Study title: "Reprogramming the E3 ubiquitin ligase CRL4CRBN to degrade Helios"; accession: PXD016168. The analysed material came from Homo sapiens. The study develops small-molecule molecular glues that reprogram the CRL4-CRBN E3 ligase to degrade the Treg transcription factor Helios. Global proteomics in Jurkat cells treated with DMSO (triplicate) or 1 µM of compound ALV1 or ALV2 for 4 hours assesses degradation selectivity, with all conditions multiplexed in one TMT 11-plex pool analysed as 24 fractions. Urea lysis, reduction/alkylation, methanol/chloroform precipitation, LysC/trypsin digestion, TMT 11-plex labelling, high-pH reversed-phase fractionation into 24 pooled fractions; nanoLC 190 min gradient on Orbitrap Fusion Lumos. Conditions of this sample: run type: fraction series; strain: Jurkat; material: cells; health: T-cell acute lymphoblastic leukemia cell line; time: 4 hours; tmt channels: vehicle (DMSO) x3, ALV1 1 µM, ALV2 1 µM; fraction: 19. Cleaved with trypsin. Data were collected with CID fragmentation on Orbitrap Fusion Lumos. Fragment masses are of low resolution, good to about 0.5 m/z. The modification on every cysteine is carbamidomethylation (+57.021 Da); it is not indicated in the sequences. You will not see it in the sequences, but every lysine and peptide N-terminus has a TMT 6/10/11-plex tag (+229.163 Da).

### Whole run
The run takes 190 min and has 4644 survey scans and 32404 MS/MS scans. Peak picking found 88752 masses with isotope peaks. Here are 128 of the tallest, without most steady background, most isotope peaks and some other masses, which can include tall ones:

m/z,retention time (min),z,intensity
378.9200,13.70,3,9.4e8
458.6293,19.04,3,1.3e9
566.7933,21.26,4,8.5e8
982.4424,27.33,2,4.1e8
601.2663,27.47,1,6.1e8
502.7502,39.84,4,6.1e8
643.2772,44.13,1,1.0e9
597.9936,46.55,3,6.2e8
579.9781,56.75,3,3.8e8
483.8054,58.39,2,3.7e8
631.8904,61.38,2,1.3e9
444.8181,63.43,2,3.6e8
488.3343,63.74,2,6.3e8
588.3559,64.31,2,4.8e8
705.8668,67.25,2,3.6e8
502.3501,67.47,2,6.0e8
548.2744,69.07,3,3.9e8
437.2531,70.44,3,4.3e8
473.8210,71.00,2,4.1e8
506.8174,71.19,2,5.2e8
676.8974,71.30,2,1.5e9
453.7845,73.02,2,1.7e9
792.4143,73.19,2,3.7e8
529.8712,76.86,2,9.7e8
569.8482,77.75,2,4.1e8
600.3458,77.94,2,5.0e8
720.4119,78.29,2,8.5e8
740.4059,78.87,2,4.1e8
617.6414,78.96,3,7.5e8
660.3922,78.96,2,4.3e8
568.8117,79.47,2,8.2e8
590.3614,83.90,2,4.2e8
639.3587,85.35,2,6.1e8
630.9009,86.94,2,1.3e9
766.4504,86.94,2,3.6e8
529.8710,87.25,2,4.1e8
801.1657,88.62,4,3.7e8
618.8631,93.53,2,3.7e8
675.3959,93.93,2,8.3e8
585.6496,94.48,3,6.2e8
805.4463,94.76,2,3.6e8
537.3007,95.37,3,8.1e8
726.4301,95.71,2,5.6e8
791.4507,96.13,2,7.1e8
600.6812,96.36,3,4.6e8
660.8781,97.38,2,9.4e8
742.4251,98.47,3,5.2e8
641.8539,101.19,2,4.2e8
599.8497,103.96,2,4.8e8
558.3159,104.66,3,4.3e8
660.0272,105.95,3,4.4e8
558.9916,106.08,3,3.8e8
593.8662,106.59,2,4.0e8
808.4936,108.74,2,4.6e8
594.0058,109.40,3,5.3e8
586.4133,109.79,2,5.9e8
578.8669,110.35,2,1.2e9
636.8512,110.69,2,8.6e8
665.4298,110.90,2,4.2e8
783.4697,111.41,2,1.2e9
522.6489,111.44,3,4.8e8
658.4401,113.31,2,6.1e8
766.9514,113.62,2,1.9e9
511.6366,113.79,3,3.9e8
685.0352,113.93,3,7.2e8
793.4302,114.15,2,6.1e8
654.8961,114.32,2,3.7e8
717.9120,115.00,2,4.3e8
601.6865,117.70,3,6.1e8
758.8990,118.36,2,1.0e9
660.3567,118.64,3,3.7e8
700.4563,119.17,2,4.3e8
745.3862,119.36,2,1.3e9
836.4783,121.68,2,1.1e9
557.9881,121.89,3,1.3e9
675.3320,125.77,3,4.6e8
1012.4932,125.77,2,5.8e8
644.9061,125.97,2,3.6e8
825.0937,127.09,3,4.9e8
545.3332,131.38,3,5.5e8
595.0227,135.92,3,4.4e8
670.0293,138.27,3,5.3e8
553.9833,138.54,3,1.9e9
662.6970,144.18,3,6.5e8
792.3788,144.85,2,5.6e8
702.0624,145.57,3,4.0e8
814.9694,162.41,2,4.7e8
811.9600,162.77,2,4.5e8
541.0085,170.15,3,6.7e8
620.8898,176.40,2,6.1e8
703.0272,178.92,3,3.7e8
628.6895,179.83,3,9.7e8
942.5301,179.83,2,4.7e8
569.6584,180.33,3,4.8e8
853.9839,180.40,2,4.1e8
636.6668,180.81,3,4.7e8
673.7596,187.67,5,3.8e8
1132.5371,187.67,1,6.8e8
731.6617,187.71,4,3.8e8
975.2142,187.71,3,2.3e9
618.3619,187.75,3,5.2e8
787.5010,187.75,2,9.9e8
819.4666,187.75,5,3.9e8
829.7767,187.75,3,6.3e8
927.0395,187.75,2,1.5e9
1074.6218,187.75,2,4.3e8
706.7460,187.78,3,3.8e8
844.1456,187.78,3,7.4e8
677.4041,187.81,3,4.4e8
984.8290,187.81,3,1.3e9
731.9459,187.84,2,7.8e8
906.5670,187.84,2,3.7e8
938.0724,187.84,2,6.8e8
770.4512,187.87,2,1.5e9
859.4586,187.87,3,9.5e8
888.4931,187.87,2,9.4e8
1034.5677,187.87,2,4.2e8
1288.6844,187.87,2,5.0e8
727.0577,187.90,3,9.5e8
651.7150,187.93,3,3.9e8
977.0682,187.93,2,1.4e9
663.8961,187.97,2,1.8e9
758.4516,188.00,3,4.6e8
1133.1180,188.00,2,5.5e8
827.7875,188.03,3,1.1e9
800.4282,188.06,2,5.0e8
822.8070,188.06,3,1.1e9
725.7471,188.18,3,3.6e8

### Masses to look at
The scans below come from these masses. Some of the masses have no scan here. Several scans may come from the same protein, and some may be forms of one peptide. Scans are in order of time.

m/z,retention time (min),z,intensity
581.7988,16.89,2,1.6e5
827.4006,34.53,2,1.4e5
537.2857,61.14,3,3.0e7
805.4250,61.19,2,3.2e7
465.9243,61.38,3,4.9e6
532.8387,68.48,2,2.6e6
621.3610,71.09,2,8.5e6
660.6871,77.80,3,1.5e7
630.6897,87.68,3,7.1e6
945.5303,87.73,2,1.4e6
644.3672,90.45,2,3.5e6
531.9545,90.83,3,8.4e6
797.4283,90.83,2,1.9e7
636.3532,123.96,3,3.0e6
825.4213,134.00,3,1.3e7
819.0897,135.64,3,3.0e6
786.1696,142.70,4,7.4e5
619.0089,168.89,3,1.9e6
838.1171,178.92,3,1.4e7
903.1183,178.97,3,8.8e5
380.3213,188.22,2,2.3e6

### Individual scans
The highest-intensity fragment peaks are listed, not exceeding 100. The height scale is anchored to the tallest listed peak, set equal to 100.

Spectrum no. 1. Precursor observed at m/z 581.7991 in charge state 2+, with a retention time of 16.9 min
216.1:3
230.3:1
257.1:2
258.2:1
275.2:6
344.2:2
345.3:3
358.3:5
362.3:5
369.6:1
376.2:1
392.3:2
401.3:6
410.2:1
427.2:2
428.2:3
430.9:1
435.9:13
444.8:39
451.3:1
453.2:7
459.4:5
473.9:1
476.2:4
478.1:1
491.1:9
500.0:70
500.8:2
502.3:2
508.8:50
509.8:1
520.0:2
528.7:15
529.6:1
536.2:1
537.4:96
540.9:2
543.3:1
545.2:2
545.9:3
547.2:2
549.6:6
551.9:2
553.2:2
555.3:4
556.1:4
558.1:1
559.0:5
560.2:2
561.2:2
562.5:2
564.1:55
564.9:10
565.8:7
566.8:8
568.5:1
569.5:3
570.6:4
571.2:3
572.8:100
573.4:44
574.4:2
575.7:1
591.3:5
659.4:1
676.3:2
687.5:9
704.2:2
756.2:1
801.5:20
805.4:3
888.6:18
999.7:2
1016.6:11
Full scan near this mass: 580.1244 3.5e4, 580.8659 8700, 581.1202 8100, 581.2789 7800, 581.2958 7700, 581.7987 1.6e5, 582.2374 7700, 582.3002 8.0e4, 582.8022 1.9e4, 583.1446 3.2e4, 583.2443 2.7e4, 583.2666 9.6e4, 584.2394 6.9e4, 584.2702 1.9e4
Identified fragments: [(275.2, "y3"), (344.2, "y4-H2O"), (345.3, "y4-NH3"), (358.3, "b1"), (362.3, "y4"), (459.4, "b2"), (476.2, "y5"), (572.8, "parent-H2O++"), (591.3, "y6"), (687.5, "b4"), (801.5, "b5"), (805.4, "y8"), (888.6, "b6"), (1016.6, "b7")]
Rank 1: QTIDNSQGA
Conf.: very strong
Protein: 14-3-3 protein theta (YWHAQ, P27348)

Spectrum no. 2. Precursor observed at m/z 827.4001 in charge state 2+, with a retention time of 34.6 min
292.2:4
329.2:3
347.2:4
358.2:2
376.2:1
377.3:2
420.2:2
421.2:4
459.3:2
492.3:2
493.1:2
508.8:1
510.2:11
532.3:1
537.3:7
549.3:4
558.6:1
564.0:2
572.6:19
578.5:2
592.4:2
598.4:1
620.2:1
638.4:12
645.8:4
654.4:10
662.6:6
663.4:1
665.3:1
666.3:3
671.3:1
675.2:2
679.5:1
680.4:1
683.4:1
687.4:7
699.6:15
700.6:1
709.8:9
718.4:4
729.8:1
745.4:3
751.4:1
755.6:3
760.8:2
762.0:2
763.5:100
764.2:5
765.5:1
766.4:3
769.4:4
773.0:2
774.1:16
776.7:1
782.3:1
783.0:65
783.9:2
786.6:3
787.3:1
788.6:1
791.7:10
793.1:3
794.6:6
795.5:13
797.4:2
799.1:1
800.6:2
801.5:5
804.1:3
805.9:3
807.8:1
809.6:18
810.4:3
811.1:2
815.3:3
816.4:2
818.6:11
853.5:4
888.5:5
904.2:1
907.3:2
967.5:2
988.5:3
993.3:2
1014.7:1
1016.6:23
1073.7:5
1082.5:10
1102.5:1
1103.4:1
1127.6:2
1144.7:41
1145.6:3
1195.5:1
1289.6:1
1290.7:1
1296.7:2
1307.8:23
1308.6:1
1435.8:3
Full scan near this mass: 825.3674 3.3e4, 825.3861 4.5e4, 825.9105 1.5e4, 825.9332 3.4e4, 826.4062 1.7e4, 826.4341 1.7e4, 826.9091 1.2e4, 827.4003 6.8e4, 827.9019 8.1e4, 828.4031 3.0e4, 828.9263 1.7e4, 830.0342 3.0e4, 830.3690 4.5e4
Against scan 1, this peptide measures about 491.20 Da heavier. The peaks in common include that scan's b2, b4, b5, b6 and b7. Moved by the same mass: scan 1's y3 to 766.4 (y7 here), y4 to 853.5 (y8 here), y6 to 1082.5 (y10 here).
Identified fragments: [(329.2, "y3-H2O"), (347.2, "y3"), (459.3, "b2"), (510.2, "y4"), (572.6, "b3"), (638.4, "y6"), (687.4, "b4"), (766.4, "y7"), (801.5, "b5"), (818.6, "parent-H2O++"), (853.5, "y8"), (888.5, "b6"), (1016.6, "b7"), (1073.7, "b8"), (1082.5, "y10"), (1127.6, "b9-NH3"), (1144.7, "b9"), (1145.6, "b9 isotope"), (1307.8, "b10"), (1308.6, "b10 isotope"), (1435.8, "b11")]
Rank 1: QTIDNSQGAYQEA
Conf.: very strong
Protein: 14-3-3 protein theta (YWHAQ, P27348)

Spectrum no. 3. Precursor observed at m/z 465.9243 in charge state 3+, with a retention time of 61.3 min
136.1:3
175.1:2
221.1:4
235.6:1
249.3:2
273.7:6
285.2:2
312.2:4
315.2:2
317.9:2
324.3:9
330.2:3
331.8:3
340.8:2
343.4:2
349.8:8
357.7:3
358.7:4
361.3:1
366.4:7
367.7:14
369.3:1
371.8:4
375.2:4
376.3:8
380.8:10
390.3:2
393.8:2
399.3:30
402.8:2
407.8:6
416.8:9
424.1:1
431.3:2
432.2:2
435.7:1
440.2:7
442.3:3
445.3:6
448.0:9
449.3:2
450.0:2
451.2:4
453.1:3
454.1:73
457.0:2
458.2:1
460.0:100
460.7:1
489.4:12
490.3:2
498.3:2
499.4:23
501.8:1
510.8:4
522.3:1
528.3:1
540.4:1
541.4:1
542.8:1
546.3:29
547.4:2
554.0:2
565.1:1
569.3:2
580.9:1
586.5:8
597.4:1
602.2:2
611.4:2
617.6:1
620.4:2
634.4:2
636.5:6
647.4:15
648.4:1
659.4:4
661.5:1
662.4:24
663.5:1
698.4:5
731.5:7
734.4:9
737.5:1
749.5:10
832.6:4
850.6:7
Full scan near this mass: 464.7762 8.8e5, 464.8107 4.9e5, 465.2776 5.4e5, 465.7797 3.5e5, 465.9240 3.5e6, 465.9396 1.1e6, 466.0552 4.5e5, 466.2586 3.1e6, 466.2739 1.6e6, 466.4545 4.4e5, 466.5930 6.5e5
Identified fragments: [(136.1, "imm. Y"), (175.1, "y1"), (273.7, "y4++"), (312.2, "y2"), (324.3, "y5++"), (367.7, "y6++"), (375.2, "b5++"), (399.3, "y3"), (416.8, "b6-H2O++"), (442.3, "b2"), (449.3, "y7++"), (460.0, "parent-H2O+++"), (499.4, "b3"), (546.3, "y4"), (547.4, "y4 isotope"), (647.4, "y5"), (648.4, "y5 isotope"), (662.4, "b4"), (663.5, "b4 isotope"), (731.5, "b5-H2O"), (734.4, "y6"), (749.5, "b5"), (832.6, "b6-H2O"), (850.6, "b6")]
Rank 1: LVGYSTFSHR
Conf.: very strong
Protein: Mitochondrial intermediate peptidase (MIPEP, Q99797)

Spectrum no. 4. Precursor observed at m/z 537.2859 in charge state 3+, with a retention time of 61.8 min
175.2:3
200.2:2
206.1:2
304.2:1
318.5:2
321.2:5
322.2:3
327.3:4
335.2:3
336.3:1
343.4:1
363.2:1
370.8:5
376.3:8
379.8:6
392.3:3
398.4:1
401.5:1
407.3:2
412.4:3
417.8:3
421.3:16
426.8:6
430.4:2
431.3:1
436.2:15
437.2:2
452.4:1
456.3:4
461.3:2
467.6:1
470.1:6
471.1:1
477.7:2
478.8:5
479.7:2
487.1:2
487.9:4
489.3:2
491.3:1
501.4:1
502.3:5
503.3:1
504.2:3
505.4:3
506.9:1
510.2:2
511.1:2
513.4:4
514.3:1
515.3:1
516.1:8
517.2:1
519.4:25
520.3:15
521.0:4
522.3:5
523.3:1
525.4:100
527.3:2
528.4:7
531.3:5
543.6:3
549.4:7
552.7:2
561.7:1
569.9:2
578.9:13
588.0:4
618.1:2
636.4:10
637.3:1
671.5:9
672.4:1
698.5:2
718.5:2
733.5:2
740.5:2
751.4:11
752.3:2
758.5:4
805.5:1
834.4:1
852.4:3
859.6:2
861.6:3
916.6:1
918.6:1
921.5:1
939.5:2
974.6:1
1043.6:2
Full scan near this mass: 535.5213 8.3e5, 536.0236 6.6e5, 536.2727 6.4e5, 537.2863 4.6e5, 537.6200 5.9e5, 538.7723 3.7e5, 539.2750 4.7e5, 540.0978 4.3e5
Identified fragments: [(175.2, "y1"), (376.3, "y6++"), (421.3, "b6-H2O++"), (426.8, "y7++"), (436.2, "y3"), (437.2, "y3 isotope"), (456.3, "b2"), (478.8, "b7-H2O++"), (487.9, "b7++"), (522.3, "b8-H2O++"), (525.4, "b3-H2O or y9-H2O++"), (549.4, "y4"), (578.9, "b9-H2O++"), (588.0, "b9++"), (636.4, "y5"), (637.3, "y5 isotope"), (671.5, "b4"), (672.4, "b4 isotope"), (718.5, "b11++"), (740.5, "b5-H2O"), (751.4, "y6"), (752.3, "y6 isotope"), (758.5, "b5"), (852.4, "y7"), (939.5, "y8")]
Rank 1: ILSQSTDSLNM(ox)R
Conf.: very strong
Protein: Rho guanine nucleotide exchange factor 2 (ARHGEF2, Q92974)

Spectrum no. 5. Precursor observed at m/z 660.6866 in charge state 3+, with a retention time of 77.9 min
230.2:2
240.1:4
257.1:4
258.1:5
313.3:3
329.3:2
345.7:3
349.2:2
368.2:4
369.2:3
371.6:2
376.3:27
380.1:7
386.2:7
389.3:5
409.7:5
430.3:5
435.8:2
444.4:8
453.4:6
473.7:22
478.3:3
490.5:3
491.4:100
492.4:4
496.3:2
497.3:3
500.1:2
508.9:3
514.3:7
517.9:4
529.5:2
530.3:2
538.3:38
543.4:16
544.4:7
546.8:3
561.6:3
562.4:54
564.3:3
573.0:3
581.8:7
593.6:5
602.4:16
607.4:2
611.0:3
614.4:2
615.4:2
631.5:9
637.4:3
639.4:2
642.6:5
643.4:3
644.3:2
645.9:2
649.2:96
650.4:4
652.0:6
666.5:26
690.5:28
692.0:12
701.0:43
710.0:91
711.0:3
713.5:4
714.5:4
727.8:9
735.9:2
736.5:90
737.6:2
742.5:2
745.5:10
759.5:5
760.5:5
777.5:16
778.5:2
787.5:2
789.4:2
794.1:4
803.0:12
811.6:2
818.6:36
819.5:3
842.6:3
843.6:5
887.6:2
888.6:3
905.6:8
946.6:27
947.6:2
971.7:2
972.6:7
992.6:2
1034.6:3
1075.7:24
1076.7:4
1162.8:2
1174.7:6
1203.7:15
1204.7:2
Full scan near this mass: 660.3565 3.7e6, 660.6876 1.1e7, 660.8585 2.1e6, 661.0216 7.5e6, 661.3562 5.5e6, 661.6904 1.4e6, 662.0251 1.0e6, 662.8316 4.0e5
Identified fragments: [(376.3, "y1"), (430.3, "b2"), (444.4, "y6-H2O++"), (453.4, "y6++"), (473.7, "b6++"), (491.4, "y2"), (492.4, "y2 isotope"), (517.9, "y7++"), (538.3, "b7++"), (543.4, "b3"), (562.4, "y3"), (602.4, "b8++"), (631.5, "y4-H2O"), (645.9, "y9++"), (666.5, "b9++"), (690.5, "b4"), (701.0, "b10-H2O++"), (710.0, "b10++"), (736.5, "b11-H2O++"), (745.5, "b11++"), (759.5, "y5-H2O"), (777.5, "y5"), (778.5, "y5 isotope"), (803.0, "b12++"), (818.6, "b5"), (819.5, "b5 isotope"), (905.6, "y6"), (946.6, "b6"), (947.6, "b6 isotope"), (1034.6, "y7"), (1075.7, "b7"), (1076.7, "b7 isotope"), (1162.8, "y8"), (1203.7, "b8"), (1204.7, "b8 isotope")]
Rank 1: AELFQQEQQSADK
Conf.: very strong
Protein: Death-inducer obliterator 1 (DIDO1, Q9BTC0)

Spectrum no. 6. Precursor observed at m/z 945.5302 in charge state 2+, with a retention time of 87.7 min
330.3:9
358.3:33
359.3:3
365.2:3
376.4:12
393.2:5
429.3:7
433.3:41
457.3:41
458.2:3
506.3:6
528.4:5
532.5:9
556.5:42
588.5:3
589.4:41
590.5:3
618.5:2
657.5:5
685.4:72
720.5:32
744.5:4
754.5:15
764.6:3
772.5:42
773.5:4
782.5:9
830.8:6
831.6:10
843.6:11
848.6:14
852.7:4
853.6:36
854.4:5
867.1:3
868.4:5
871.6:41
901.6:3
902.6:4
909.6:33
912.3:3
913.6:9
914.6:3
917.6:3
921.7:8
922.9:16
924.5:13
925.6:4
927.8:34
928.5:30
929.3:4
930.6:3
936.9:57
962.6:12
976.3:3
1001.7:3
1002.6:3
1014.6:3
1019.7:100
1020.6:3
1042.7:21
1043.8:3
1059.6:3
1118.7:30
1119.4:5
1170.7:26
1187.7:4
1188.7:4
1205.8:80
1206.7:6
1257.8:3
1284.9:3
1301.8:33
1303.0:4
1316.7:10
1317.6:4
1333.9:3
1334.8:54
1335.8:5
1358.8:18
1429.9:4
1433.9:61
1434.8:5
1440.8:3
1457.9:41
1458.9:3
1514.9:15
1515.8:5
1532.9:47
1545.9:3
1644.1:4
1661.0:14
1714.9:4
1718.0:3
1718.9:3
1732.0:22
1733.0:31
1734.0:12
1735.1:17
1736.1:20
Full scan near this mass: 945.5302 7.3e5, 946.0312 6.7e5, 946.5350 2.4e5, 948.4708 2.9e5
Identified fragments: [(330.3, "a1"), (358.3, "b1"), (376.4, "y1"), (429.3, "a2"), (433.3, "y2"), (457.3, "b2"), (458.2, "b2 isotope"), (528.4, "a3"), (532.5, "y3"), (556.5, "b3"), (589.4, "y4"), (590.5, "y4 isotope"), (657.5, "a4"), (685.4, "b4"), (720.5, "y5"), (744.5, "a5"), (754.5, "b5-H2O"), (772.5, "b5"), (773.5, "b5 isotope"), (831.6, "y6-NH3"), (843.6, "a6"), (848.6, "y6"), (853.6, "b6-H2O"), (854.4, "b6-H2O isotope"), (871.6, "b6"), (928.5, "b7"), (936.9, "parent-H2O++"), (962.6, "y7"), (1019.7, "y8"), (1020.6, "y8 isotope"), (1042.7, "b8"), (1043.8, "b8 isotope"), (1118.7, "y9"), (1170.7, "b9"), (1187.7, "y10-H2O"), (1205.8, "y10"), (1206.7, "y10 isotope"), (1301.8, "b10"), (1303.0, "b10 isotope"), (1316.7, "y11-H2O"), (1317.6, "y11-H2O isotope"), (1334.8, "y11"), (1335.8, "y11 isotope"), (1358.8, "b11"), (1429.9, "a12"), (1433.9, "y12"), (1434.8, "y12 isotope"), (1440.8, "b12-NH3"), (1457.9, "b12"), (1458.9, "b12 isotope"), (1514.9, "b13 or y13-H2O"), (1532.9, "y13")]
Rank 1: QVVESVGNQMGVGK
Conf.: very strong
Protein: Serine/threonine-protein kinase RIO2 (RIOK2, Q9BVS4)

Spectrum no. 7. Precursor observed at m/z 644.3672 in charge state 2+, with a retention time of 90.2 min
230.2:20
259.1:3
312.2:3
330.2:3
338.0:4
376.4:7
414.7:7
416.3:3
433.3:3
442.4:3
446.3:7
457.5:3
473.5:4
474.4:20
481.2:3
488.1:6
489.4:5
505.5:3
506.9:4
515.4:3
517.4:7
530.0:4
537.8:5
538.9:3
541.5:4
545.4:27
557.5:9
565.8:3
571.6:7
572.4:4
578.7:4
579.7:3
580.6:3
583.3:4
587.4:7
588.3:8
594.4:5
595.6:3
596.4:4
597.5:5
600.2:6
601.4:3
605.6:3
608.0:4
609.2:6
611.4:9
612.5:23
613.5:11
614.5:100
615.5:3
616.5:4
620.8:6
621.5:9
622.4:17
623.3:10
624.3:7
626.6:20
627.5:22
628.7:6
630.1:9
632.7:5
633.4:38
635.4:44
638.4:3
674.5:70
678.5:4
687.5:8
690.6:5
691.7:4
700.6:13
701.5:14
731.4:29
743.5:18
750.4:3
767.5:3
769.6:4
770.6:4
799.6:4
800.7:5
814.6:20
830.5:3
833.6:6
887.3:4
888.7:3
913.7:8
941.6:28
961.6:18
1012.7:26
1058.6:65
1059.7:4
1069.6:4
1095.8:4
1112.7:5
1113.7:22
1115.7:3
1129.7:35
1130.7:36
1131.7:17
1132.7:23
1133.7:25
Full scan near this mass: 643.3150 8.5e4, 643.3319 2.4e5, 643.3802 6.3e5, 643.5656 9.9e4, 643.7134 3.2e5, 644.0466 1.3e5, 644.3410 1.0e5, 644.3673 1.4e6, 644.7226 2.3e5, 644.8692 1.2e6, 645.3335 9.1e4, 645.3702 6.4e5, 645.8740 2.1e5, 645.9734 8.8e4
Identified fragments: [(442.4, "y4-H2O"), (446.3, "a2"), (474.4, "b2"), (517.4, "a3"), (545.4, "b3"), (557.5, "y5"), (596.4, "y6-H2O"), (597.5, "y6-NH3"), (614.5, "y6"), (615.5, "y6 isotope"), (635.4, "parent-H2O++"), (674.5, "b4"), (731.4, "b5"), (743.5, "y7"), (814.6, "y8"), (941.6, "b7"), (961.6, "y9"), (1012.7, "b8"), (1113.7, "b9")]
Rank 1: PFAEGPLATR
Conf.: very strong
Protein: Alpha-1,2-mannosyltransferase ALG9 (ALG9, Q9H6U8)

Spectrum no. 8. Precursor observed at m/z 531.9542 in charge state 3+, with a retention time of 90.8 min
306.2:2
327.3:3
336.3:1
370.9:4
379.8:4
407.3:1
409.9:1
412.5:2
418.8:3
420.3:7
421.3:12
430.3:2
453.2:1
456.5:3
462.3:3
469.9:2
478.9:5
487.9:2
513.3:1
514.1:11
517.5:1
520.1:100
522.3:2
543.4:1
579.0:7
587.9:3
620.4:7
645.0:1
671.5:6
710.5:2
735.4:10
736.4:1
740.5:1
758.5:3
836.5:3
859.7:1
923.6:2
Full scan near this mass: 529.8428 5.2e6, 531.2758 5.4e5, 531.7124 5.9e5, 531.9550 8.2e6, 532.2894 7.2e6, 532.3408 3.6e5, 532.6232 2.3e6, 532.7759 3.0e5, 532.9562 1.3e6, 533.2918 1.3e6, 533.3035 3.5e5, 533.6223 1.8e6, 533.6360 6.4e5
Compared with scan 4, this peptide measures about 16.00 Da lighter. Recurring here: scan 4's b2, b4, b5, b7++ and b9++. Moved by the same mass, divided by the ion's charge: scan 4's b11++ to 710.5, y3 to 420.3, y5 to 620.4, y6 to 735.4, y7 to 836.5.
Identified fragments: [(418.8, "y7++"), (420.3, "y3"), (421.3, "b6-H2O++"), (456.5, "b2"), (462.3, "y8++"), (478.9, "b7-H2O++"), (487.9, "b7++"), (579.0, "b9-H2O++"), (587.9, "b9++"), (620.4, "y5"), (671.5, "b4"), (710.5, "b11++"), (735.4, "y6"), (736.4, "y6 isotope"), (758.5, "b5"), (836.5, "y7"), (923.6, "y8")]
Rank 1: ILSQSTDSLNMR
Conf.: very strong
Protein: Rho guanine nucleotide exchange factor 2 (ARHGEF2, Q92974)

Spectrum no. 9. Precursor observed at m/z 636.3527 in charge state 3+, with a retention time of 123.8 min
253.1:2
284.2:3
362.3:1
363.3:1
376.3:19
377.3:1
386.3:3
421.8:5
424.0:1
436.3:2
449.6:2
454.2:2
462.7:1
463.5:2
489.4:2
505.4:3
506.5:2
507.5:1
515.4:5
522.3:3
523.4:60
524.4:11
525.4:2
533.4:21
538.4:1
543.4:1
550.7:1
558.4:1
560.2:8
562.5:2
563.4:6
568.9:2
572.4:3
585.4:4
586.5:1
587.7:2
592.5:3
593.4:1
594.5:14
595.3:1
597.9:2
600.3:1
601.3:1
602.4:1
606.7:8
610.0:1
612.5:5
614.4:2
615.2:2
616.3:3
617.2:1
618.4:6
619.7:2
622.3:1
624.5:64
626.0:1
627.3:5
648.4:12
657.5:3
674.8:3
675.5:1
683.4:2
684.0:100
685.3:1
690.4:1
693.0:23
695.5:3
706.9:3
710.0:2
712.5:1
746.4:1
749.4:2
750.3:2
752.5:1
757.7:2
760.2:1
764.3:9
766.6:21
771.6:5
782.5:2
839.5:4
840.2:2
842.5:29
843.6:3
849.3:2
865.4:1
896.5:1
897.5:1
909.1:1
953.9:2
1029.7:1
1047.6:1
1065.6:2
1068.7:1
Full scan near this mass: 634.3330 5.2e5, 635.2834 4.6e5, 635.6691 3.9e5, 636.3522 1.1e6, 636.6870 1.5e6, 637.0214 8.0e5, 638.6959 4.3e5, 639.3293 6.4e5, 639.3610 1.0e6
Identified fragments: [(376.3, "y1"), (377.3, "y1 isotope"), (505.4, "y2-H2O"), (523.4, "y2"), (524.4, "y2 isotope"), (533.4, "y8++"), (560.2, "y9-H2O++ or y9-NH3++"), (563.4, "b9++"), (568.9, "y9++"), (585.4, "b4"), (586.5, "b4 isotope"), (594.5, "y3"), (595.3, "y3 isotope"), (606.7, "b10++"), (648.4, "b11-H2O++"), (657.5, "b11++"), (684.0, "b12-H2O++"), (693.0, "b12++"), (695.5, "y4"), (766.6, "b13++ or y12-H2O++"), (771.6, "b5"), (839.5, "y6"), (842.5, "b6"), (843.6, "b6 isotope"), (1065.6, "y8")]
Rank 1: AGQVWAPEGSTAFK
Conf.: very strong
Protein: Alpha-1,2-mannosyltransferase ALG9 (ALG9, Q9H6U8)

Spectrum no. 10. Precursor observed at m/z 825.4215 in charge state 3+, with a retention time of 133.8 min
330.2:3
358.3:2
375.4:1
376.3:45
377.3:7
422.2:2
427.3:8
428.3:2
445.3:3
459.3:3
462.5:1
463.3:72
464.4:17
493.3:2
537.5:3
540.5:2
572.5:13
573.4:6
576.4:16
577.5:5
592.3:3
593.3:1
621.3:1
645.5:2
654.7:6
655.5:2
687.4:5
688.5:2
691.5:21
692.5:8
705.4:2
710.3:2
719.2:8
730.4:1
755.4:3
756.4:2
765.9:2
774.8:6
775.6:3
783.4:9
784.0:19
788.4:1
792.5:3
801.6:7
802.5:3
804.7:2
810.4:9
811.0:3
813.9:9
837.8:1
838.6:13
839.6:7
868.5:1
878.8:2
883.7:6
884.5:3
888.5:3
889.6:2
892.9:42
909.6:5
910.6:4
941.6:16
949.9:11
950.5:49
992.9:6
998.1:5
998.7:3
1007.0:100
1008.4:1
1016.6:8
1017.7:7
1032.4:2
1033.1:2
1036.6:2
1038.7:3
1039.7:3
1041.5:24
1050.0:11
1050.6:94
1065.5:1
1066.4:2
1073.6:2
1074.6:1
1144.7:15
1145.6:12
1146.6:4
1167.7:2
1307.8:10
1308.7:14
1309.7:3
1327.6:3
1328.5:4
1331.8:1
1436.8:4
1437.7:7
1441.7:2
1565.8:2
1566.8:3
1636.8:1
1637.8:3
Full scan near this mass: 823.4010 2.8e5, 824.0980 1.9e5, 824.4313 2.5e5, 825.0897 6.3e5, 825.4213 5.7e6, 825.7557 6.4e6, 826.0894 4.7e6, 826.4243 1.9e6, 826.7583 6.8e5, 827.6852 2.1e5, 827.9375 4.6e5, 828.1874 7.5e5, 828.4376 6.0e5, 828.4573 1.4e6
Identified fragments: [(358.3, "b1"), (376.3, "y1"), (377.3, "y1 isotope"), (459.3, "b2"), (463.3, "y2"), (464.4, "y2 isotope"), (572.5, "b3"), (573.4, "b3 isotope"), (576.4, "y3"), (577.5, "y3 isotope"), (687.4, "b4"), (688.5, "b4 isotope"), (691.5, "y4"), (783.4, "b12++"), (801.6, "b5"), (802.5, "b5 isotope"), (838.6, "y5"), (839.6, "y5 isotope"), (888.5, "b6"), (889.6, "b6 isotope"), (892.9, "b14++"), (909.6, "y6"), (910.6, "y6 isotope"), (949.9, "b15++"), (1016.6, "b7"), (1038.7, "y7"), (1050.0, "b17++"), (1073.6, "b8"), (1074.6, "b8 isotope"), (1144.7, "b9"), (1145.6, "b9 isotope"), (1307.8, "b10"), (1436.8, "b11"), (1565.8, "b12")]
Rank 1: QTIDNSQGAYQ(deam)EAFDISK
Conf.: weak
Could also be: QTIDN(deam)SQGAYQEAFDISK (very weak); QTIDNSQ(deam)GAYQEAFDISK (very weak)
Protein: 14-3-3 protein theta (YWHAQ, P27348)

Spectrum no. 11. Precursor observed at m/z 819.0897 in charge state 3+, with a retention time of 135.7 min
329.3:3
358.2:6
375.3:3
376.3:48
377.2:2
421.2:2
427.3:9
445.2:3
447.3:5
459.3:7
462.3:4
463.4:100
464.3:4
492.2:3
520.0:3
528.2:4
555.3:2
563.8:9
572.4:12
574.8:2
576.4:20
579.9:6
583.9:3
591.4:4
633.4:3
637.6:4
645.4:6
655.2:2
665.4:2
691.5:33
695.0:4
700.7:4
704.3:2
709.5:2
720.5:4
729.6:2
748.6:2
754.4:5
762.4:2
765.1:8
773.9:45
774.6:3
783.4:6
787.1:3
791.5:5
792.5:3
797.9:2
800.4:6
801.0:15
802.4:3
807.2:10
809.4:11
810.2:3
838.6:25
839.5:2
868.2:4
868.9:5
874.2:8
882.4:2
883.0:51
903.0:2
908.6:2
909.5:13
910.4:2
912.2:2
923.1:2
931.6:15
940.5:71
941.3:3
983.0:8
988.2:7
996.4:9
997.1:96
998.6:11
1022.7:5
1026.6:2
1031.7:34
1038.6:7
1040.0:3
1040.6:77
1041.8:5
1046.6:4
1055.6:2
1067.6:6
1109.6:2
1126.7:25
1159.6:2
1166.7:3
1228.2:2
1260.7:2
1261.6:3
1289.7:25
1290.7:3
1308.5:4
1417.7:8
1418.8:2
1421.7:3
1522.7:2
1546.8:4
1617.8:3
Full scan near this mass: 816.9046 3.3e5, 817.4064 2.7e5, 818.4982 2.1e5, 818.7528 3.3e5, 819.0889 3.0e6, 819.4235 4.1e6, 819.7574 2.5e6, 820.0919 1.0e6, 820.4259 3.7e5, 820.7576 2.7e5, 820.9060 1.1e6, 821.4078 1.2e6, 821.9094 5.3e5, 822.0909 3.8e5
Identified fragments: [(376.3, "y1"), (377.2, "y1 isotope"), (459.3, "b2"), (463.4, "y2"), (464.3, "y2 isotope"), (563.8, "b9++"), (572.4, "b3"), (576.4, "y3"), (583.9, "y8++"), (645.4, "b10++"), (665.4, "y9++"), (691.5, "y4"), (709.5, "b11++"), (765.1, "b12-H2O++"), (773.9, "b12++"), (783.4, "b5"), (809.4, "b13++"), (838.6, "y5"), (839.5, "y5 isotope"), (883.0, "b14++"), (909.5, "y6"), (910.4, "y6 isotope"), (931.6, "b15-H2O++"), (940.5, "b15++"), (997.1, "b16++"), (998.6, "b7"), (1031.7, "b17-H2O++"), (1038.6, "y7"), (1040.6, "b17++"), (1055.6, "b8"), (1109.6, "b9-NH3"), (1126.7, "b9"), (1166.7, "y8"), (1289.7, "b10"), (1290.7, "b10 isotope"), (1417.7, "b11"), (1418.8, "b11 isotope"), (1546.8, "b12"), (1617.8, "b13")]
Rank 1: QTID(-h2o)NSQGAYQEAFDISK
Conf.: weak
Could also be: QTIDNS(-h2o)QGAYQEAFDISK (very weak)
Protein: 14-3-3 protein theta (YWHAQ, P27348)

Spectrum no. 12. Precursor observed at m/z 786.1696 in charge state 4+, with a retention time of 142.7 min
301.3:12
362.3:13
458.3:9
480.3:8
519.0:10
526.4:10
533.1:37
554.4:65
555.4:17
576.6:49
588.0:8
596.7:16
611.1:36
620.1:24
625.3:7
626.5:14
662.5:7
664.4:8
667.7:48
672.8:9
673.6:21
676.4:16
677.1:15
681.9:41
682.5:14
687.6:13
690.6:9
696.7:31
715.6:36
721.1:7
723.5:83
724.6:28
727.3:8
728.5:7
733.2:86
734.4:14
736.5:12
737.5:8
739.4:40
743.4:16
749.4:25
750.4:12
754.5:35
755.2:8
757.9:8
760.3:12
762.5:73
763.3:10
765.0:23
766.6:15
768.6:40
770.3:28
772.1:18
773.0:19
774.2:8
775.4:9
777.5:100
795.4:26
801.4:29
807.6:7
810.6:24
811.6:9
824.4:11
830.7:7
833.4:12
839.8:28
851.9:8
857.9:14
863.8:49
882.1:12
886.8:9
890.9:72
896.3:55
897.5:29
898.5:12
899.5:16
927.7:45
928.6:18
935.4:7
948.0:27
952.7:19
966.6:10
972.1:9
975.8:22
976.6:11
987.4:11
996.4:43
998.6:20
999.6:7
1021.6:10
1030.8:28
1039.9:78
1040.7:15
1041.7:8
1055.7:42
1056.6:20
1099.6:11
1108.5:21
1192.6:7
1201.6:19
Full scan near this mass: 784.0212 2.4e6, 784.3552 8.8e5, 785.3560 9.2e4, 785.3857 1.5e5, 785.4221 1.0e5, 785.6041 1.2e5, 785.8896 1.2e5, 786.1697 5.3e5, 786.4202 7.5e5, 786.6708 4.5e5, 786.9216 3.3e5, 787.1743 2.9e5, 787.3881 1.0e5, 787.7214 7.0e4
Identified fragments: [(301.3, "b1"), (362.3, "y7++"), (458.3, "y4"), (526.4, "a4"), (533.1, "b8++"), (554.4, "b4"), (555.4, "b4 isotope"), (576.6, "b9++"), (620.1, "b10++"), (625.3, "y13++"), (626.5, "y6"), (681.9, "y14++"), (696.7, "b18+++"), (715.6, "b19+++"), (723.5, "y7"), (724.6, "y7 isotope"), (733.2, "b12++"), (739.4, "y15++ or y22+++"), (762.5, "b6-H2O"), (763.3, "b6-H2O isotope"), (810.6, "y8"), (811.6, "y8 isotope"), (830.7, "y17-H2O++"), (839.8, "y17++ or b23+++"), (863.8, "y25+++"), (890.9, "b15++"), (896.3, "y18++"), (897.5, "y9"), (898.5, "y9 isotope"), (927.7, "b7"), (928.6, "b7 isotope"), (952.7, "y19++"), (966.6, "b17-H2O++"), (975.8, "b17++"), (996.4, "y20++"), (998.6, "y10"), (999.6, "y10 isotope"), (1039.9, "y21++"), (1055.7, "y11"), (1056.6, "y11 isotope"), (1108.5, "y22++"), (1192.6, "y12")]
Rank 1: APGVPEFHSSILVTDLGHGTSSPPAPVSR
Conf.: very strong
Protein: MLX-interacting protein (MLXIP, Q9HAP2)

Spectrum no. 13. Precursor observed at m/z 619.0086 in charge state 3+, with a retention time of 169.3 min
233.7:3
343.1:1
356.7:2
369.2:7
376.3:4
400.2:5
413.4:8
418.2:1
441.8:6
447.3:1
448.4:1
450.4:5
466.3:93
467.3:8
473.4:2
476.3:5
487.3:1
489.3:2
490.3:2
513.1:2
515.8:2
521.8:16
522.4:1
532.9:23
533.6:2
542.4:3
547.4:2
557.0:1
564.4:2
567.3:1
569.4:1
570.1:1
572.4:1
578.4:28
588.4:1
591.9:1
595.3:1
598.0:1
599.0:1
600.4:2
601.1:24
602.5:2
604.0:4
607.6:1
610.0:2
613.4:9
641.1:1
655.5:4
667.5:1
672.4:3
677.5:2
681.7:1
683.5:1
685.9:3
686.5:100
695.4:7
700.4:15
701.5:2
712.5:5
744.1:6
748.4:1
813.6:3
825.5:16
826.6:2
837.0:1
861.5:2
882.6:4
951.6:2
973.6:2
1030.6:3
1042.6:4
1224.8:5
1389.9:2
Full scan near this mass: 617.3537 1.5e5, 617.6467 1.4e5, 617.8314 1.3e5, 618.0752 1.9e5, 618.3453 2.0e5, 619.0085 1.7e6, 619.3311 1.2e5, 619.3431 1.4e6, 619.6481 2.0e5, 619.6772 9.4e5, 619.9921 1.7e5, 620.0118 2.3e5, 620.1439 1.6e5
Identified fragments: [(233.7, "y4++"), (369.2, "y3"), (441.8, "b7++"), (466.3, "y4"), (467.3, "y4 isotope"), (521.8, "b8++"), (542.4, "b3"), (578.4, "b9++"), (601.1, "y11++"), (613.4, "y5"), (655.5, "b4"), (686.5, "b11-H2O++"), (700.4, "y6"), (701.5, "y6 isotope"), (712.5, "b5"), (744.1, "b12++"), (813.6, "y7"), (825.5, "b6"), (826.6, "b6 isotope"), (882.6, "b7"), (973.6, "y8"), (1030.6, "y9"), (1042.6, "b8"), (1224.8, "b10-H2O"), (1389.9, "b11")]
Rank 1: SPQLGLGCLSFPPPR
Conf.: very strong
Protein: WD repeat-containing protein WRAP73 (WRAP73, Q9P2S5)

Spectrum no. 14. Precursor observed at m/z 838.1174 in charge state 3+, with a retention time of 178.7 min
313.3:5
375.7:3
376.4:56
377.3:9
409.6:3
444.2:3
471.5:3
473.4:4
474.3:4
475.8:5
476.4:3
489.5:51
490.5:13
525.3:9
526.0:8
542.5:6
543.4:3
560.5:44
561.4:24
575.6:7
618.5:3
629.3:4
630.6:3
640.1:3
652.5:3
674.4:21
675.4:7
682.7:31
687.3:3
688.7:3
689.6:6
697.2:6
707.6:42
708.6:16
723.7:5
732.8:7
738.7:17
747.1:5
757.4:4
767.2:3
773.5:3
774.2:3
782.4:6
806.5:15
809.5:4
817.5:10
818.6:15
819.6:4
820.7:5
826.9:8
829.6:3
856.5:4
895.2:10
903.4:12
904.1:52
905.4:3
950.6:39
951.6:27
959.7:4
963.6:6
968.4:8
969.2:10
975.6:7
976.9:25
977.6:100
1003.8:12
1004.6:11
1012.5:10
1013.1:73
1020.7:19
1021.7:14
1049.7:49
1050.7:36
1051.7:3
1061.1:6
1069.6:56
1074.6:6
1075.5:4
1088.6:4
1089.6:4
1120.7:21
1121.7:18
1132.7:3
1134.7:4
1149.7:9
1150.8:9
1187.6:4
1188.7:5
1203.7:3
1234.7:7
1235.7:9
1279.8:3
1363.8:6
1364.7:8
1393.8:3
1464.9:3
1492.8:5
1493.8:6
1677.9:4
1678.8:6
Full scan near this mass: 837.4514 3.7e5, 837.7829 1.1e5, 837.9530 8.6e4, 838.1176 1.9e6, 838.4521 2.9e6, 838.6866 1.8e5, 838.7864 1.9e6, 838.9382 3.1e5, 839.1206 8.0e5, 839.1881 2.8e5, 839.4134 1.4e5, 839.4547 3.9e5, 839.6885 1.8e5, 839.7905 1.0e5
Identified fragments: [(376.4, "y1"), (377.3, "y1 isotope"), (471.5, "y2-H2O"), (489.5, "y2"), (490.5, "y2 isotope"), (525.3, "b7++"), (542.5, "y3-H2O"), (560.5, "y3"), (640.1, "y9++"), (674.4, "b4"), (675.4, "b4 isotope"), (682.7, "b10++"), (689.6, "y4-H2O"), (707.6, "y4"), (708.6, "y4 isotope"), (747.1, "b11++"), (809.5, "a5"), (817.5, "y5-H2O"), (818.6, "y5-NH3"), (903.4, "b14++"), (950.6, "b6"), (951.6, "b6 isotope"), (963.6, "y6"), (976.9, "y15++"), (1003.8, "b16-H2O++"), (1012.5, "b16++"), (1020.7, "y7"), (1021.7, "y7 isotope"), (1049.7, "b7"), (1050.7, "b7 isotope"), (1120.7, "b8"), (1121.7, "b8 isotope"), (1132.7, "y8-NH3"), (1149.7, "y8"), (1234.7, "b9"), (1363.8, "b10"), (1492.8, "b11"), (1677.9, "b13")]
Rank 1: ESDIYIVANEEGQQFALK
Conf.: very strong
Protein: Serine/threonine-protein kinase RIO2 (RIOK2, Q9BVS4)

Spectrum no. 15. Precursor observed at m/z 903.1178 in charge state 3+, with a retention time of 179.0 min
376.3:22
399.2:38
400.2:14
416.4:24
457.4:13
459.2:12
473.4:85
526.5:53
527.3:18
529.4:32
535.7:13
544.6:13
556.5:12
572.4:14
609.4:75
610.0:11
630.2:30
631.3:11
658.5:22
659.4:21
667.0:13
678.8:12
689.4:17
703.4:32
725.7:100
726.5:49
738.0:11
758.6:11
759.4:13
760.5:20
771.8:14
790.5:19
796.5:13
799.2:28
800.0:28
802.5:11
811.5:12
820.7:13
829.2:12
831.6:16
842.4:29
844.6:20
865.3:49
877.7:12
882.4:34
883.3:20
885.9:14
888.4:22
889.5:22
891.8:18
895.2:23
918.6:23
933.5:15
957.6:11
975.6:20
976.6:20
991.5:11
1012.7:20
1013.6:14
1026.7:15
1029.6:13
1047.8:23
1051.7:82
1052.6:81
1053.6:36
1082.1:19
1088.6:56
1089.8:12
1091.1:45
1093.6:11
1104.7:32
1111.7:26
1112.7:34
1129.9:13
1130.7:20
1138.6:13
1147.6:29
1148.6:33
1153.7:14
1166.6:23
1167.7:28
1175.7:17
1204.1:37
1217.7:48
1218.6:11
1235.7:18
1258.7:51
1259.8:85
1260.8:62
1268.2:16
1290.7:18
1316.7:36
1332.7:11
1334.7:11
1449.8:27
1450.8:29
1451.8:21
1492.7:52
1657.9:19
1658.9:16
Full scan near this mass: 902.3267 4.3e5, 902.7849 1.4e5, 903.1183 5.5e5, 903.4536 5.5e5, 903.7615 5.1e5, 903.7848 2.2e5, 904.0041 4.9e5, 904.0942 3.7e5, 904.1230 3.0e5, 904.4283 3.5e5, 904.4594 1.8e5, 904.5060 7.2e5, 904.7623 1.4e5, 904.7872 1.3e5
Identified fragments: [(457.4, "b2"), (526.5, "y9++ or a3"), (725.7, "y12++"), (796.5, "b5"), (799.2, "y13++"), (829.2, "b12++"), (877.7, "b13++"), (1012.7, "b7"), (1051.7, "y9"), (1093.6, "b8-H2O"), (1111.7, "b8"), (1166.6, "y10"), (1258.7, "b9"), (1449.8, "y12"), (1450.8, "y12 isotope")]
Rank 1: LNPQNSEVM(ox)PWDPPYYSGVIR
Conf.: strong
Protein: Mitochondrial intermediate peptidase (MIPEP, Q99797)

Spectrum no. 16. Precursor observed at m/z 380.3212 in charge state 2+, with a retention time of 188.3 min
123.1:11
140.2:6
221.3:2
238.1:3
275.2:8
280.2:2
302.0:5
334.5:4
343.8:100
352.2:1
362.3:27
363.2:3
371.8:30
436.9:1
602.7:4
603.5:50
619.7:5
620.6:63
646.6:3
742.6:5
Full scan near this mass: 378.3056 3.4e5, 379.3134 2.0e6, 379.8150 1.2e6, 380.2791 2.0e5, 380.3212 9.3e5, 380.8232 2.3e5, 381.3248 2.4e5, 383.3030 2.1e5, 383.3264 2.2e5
Identified fragments: -
Rank 1: no confident match

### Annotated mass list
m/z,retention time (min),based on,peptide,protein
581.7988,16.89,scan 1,QTIDNSQGA,YWHAQ
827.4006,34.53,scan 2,QTIDNSQGAYQEA,YWHAQ
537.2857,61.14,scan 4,ILSQSTDSLNM(ox)R,ARHGEF2
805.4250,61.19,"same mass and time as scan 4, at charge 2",ILSQSTDSLNM(ox)R,ARHGEF2
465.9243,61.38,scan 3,LVGYSTFSHR,MIPEP
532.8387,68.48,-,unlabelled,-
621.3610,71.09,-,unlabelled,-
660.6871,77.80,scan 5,AELFQQEQQSADK,DIDO1
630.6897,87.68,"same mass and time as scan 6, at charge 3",QVVESVGNQMGVGK,RIOK2
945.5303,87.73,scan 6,QVVESVGNQMGVGK,RIOK2
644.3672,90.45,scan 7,PFAEGPLATR,ALG9
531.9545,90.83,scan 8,ILSQSTDSLNMR,ARHGEF2
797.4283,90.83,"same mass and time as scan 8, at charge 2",ILSQSTDSLNMR,ARHGEF2
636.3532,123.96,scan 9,AGQVWAPEGSTAFK,ALG9
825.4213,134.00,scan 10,QTIDNSQGAYQ(deam)EAFDISK (site uncertain),YWHAQ
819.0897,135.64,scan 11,QTID(-h2o)NSQGAYQEAFDISK (site uncertain),YWHAQ
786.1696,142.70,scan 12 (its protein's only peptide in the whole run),APGVPEFHSSILVTDLGHGTSSPPAPVSR,MLXIP (rests on one peptide)
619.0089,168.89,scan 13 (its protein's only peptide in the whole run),SPQLGLGCLSFPPPR,WRAP73 (rests on one peptide)
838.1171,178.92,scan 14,ESDIYIVANEEGQQFALK,RIOK2
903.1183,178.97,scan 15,LNPQNSEVM(ox)PWDPPYYSGVIR,MIPEP
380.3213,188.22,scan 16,unlabelled,-

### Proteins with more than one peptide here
- Scans 1, 2, 10 and 11: 3 peptides of 14-3-3 protein theta (YWHAQ, P27348). These scans cover residues 140-157 of its 245 residues.
- Scans 3 and 15: 2 peptides of Mitochondrial intermediate peptidase (MIPEP, Q99797). These scans cover residues 295-304 and 346-366 of its 713 residues.
- Scans 6 and 14: 2 peptides of Serine/threonine-protein kinase RIO2 (RIOK2, Q9BVS4). These scans cover residues 92-123 of its 552 residues.
- Scans 7 and 9: 2 peptides of Alpha-1,2-mannosyltransferase ALG9 (ALG9, Q9H6U8). These scans cover residues 50-63 and 501-510 of its 611 residues.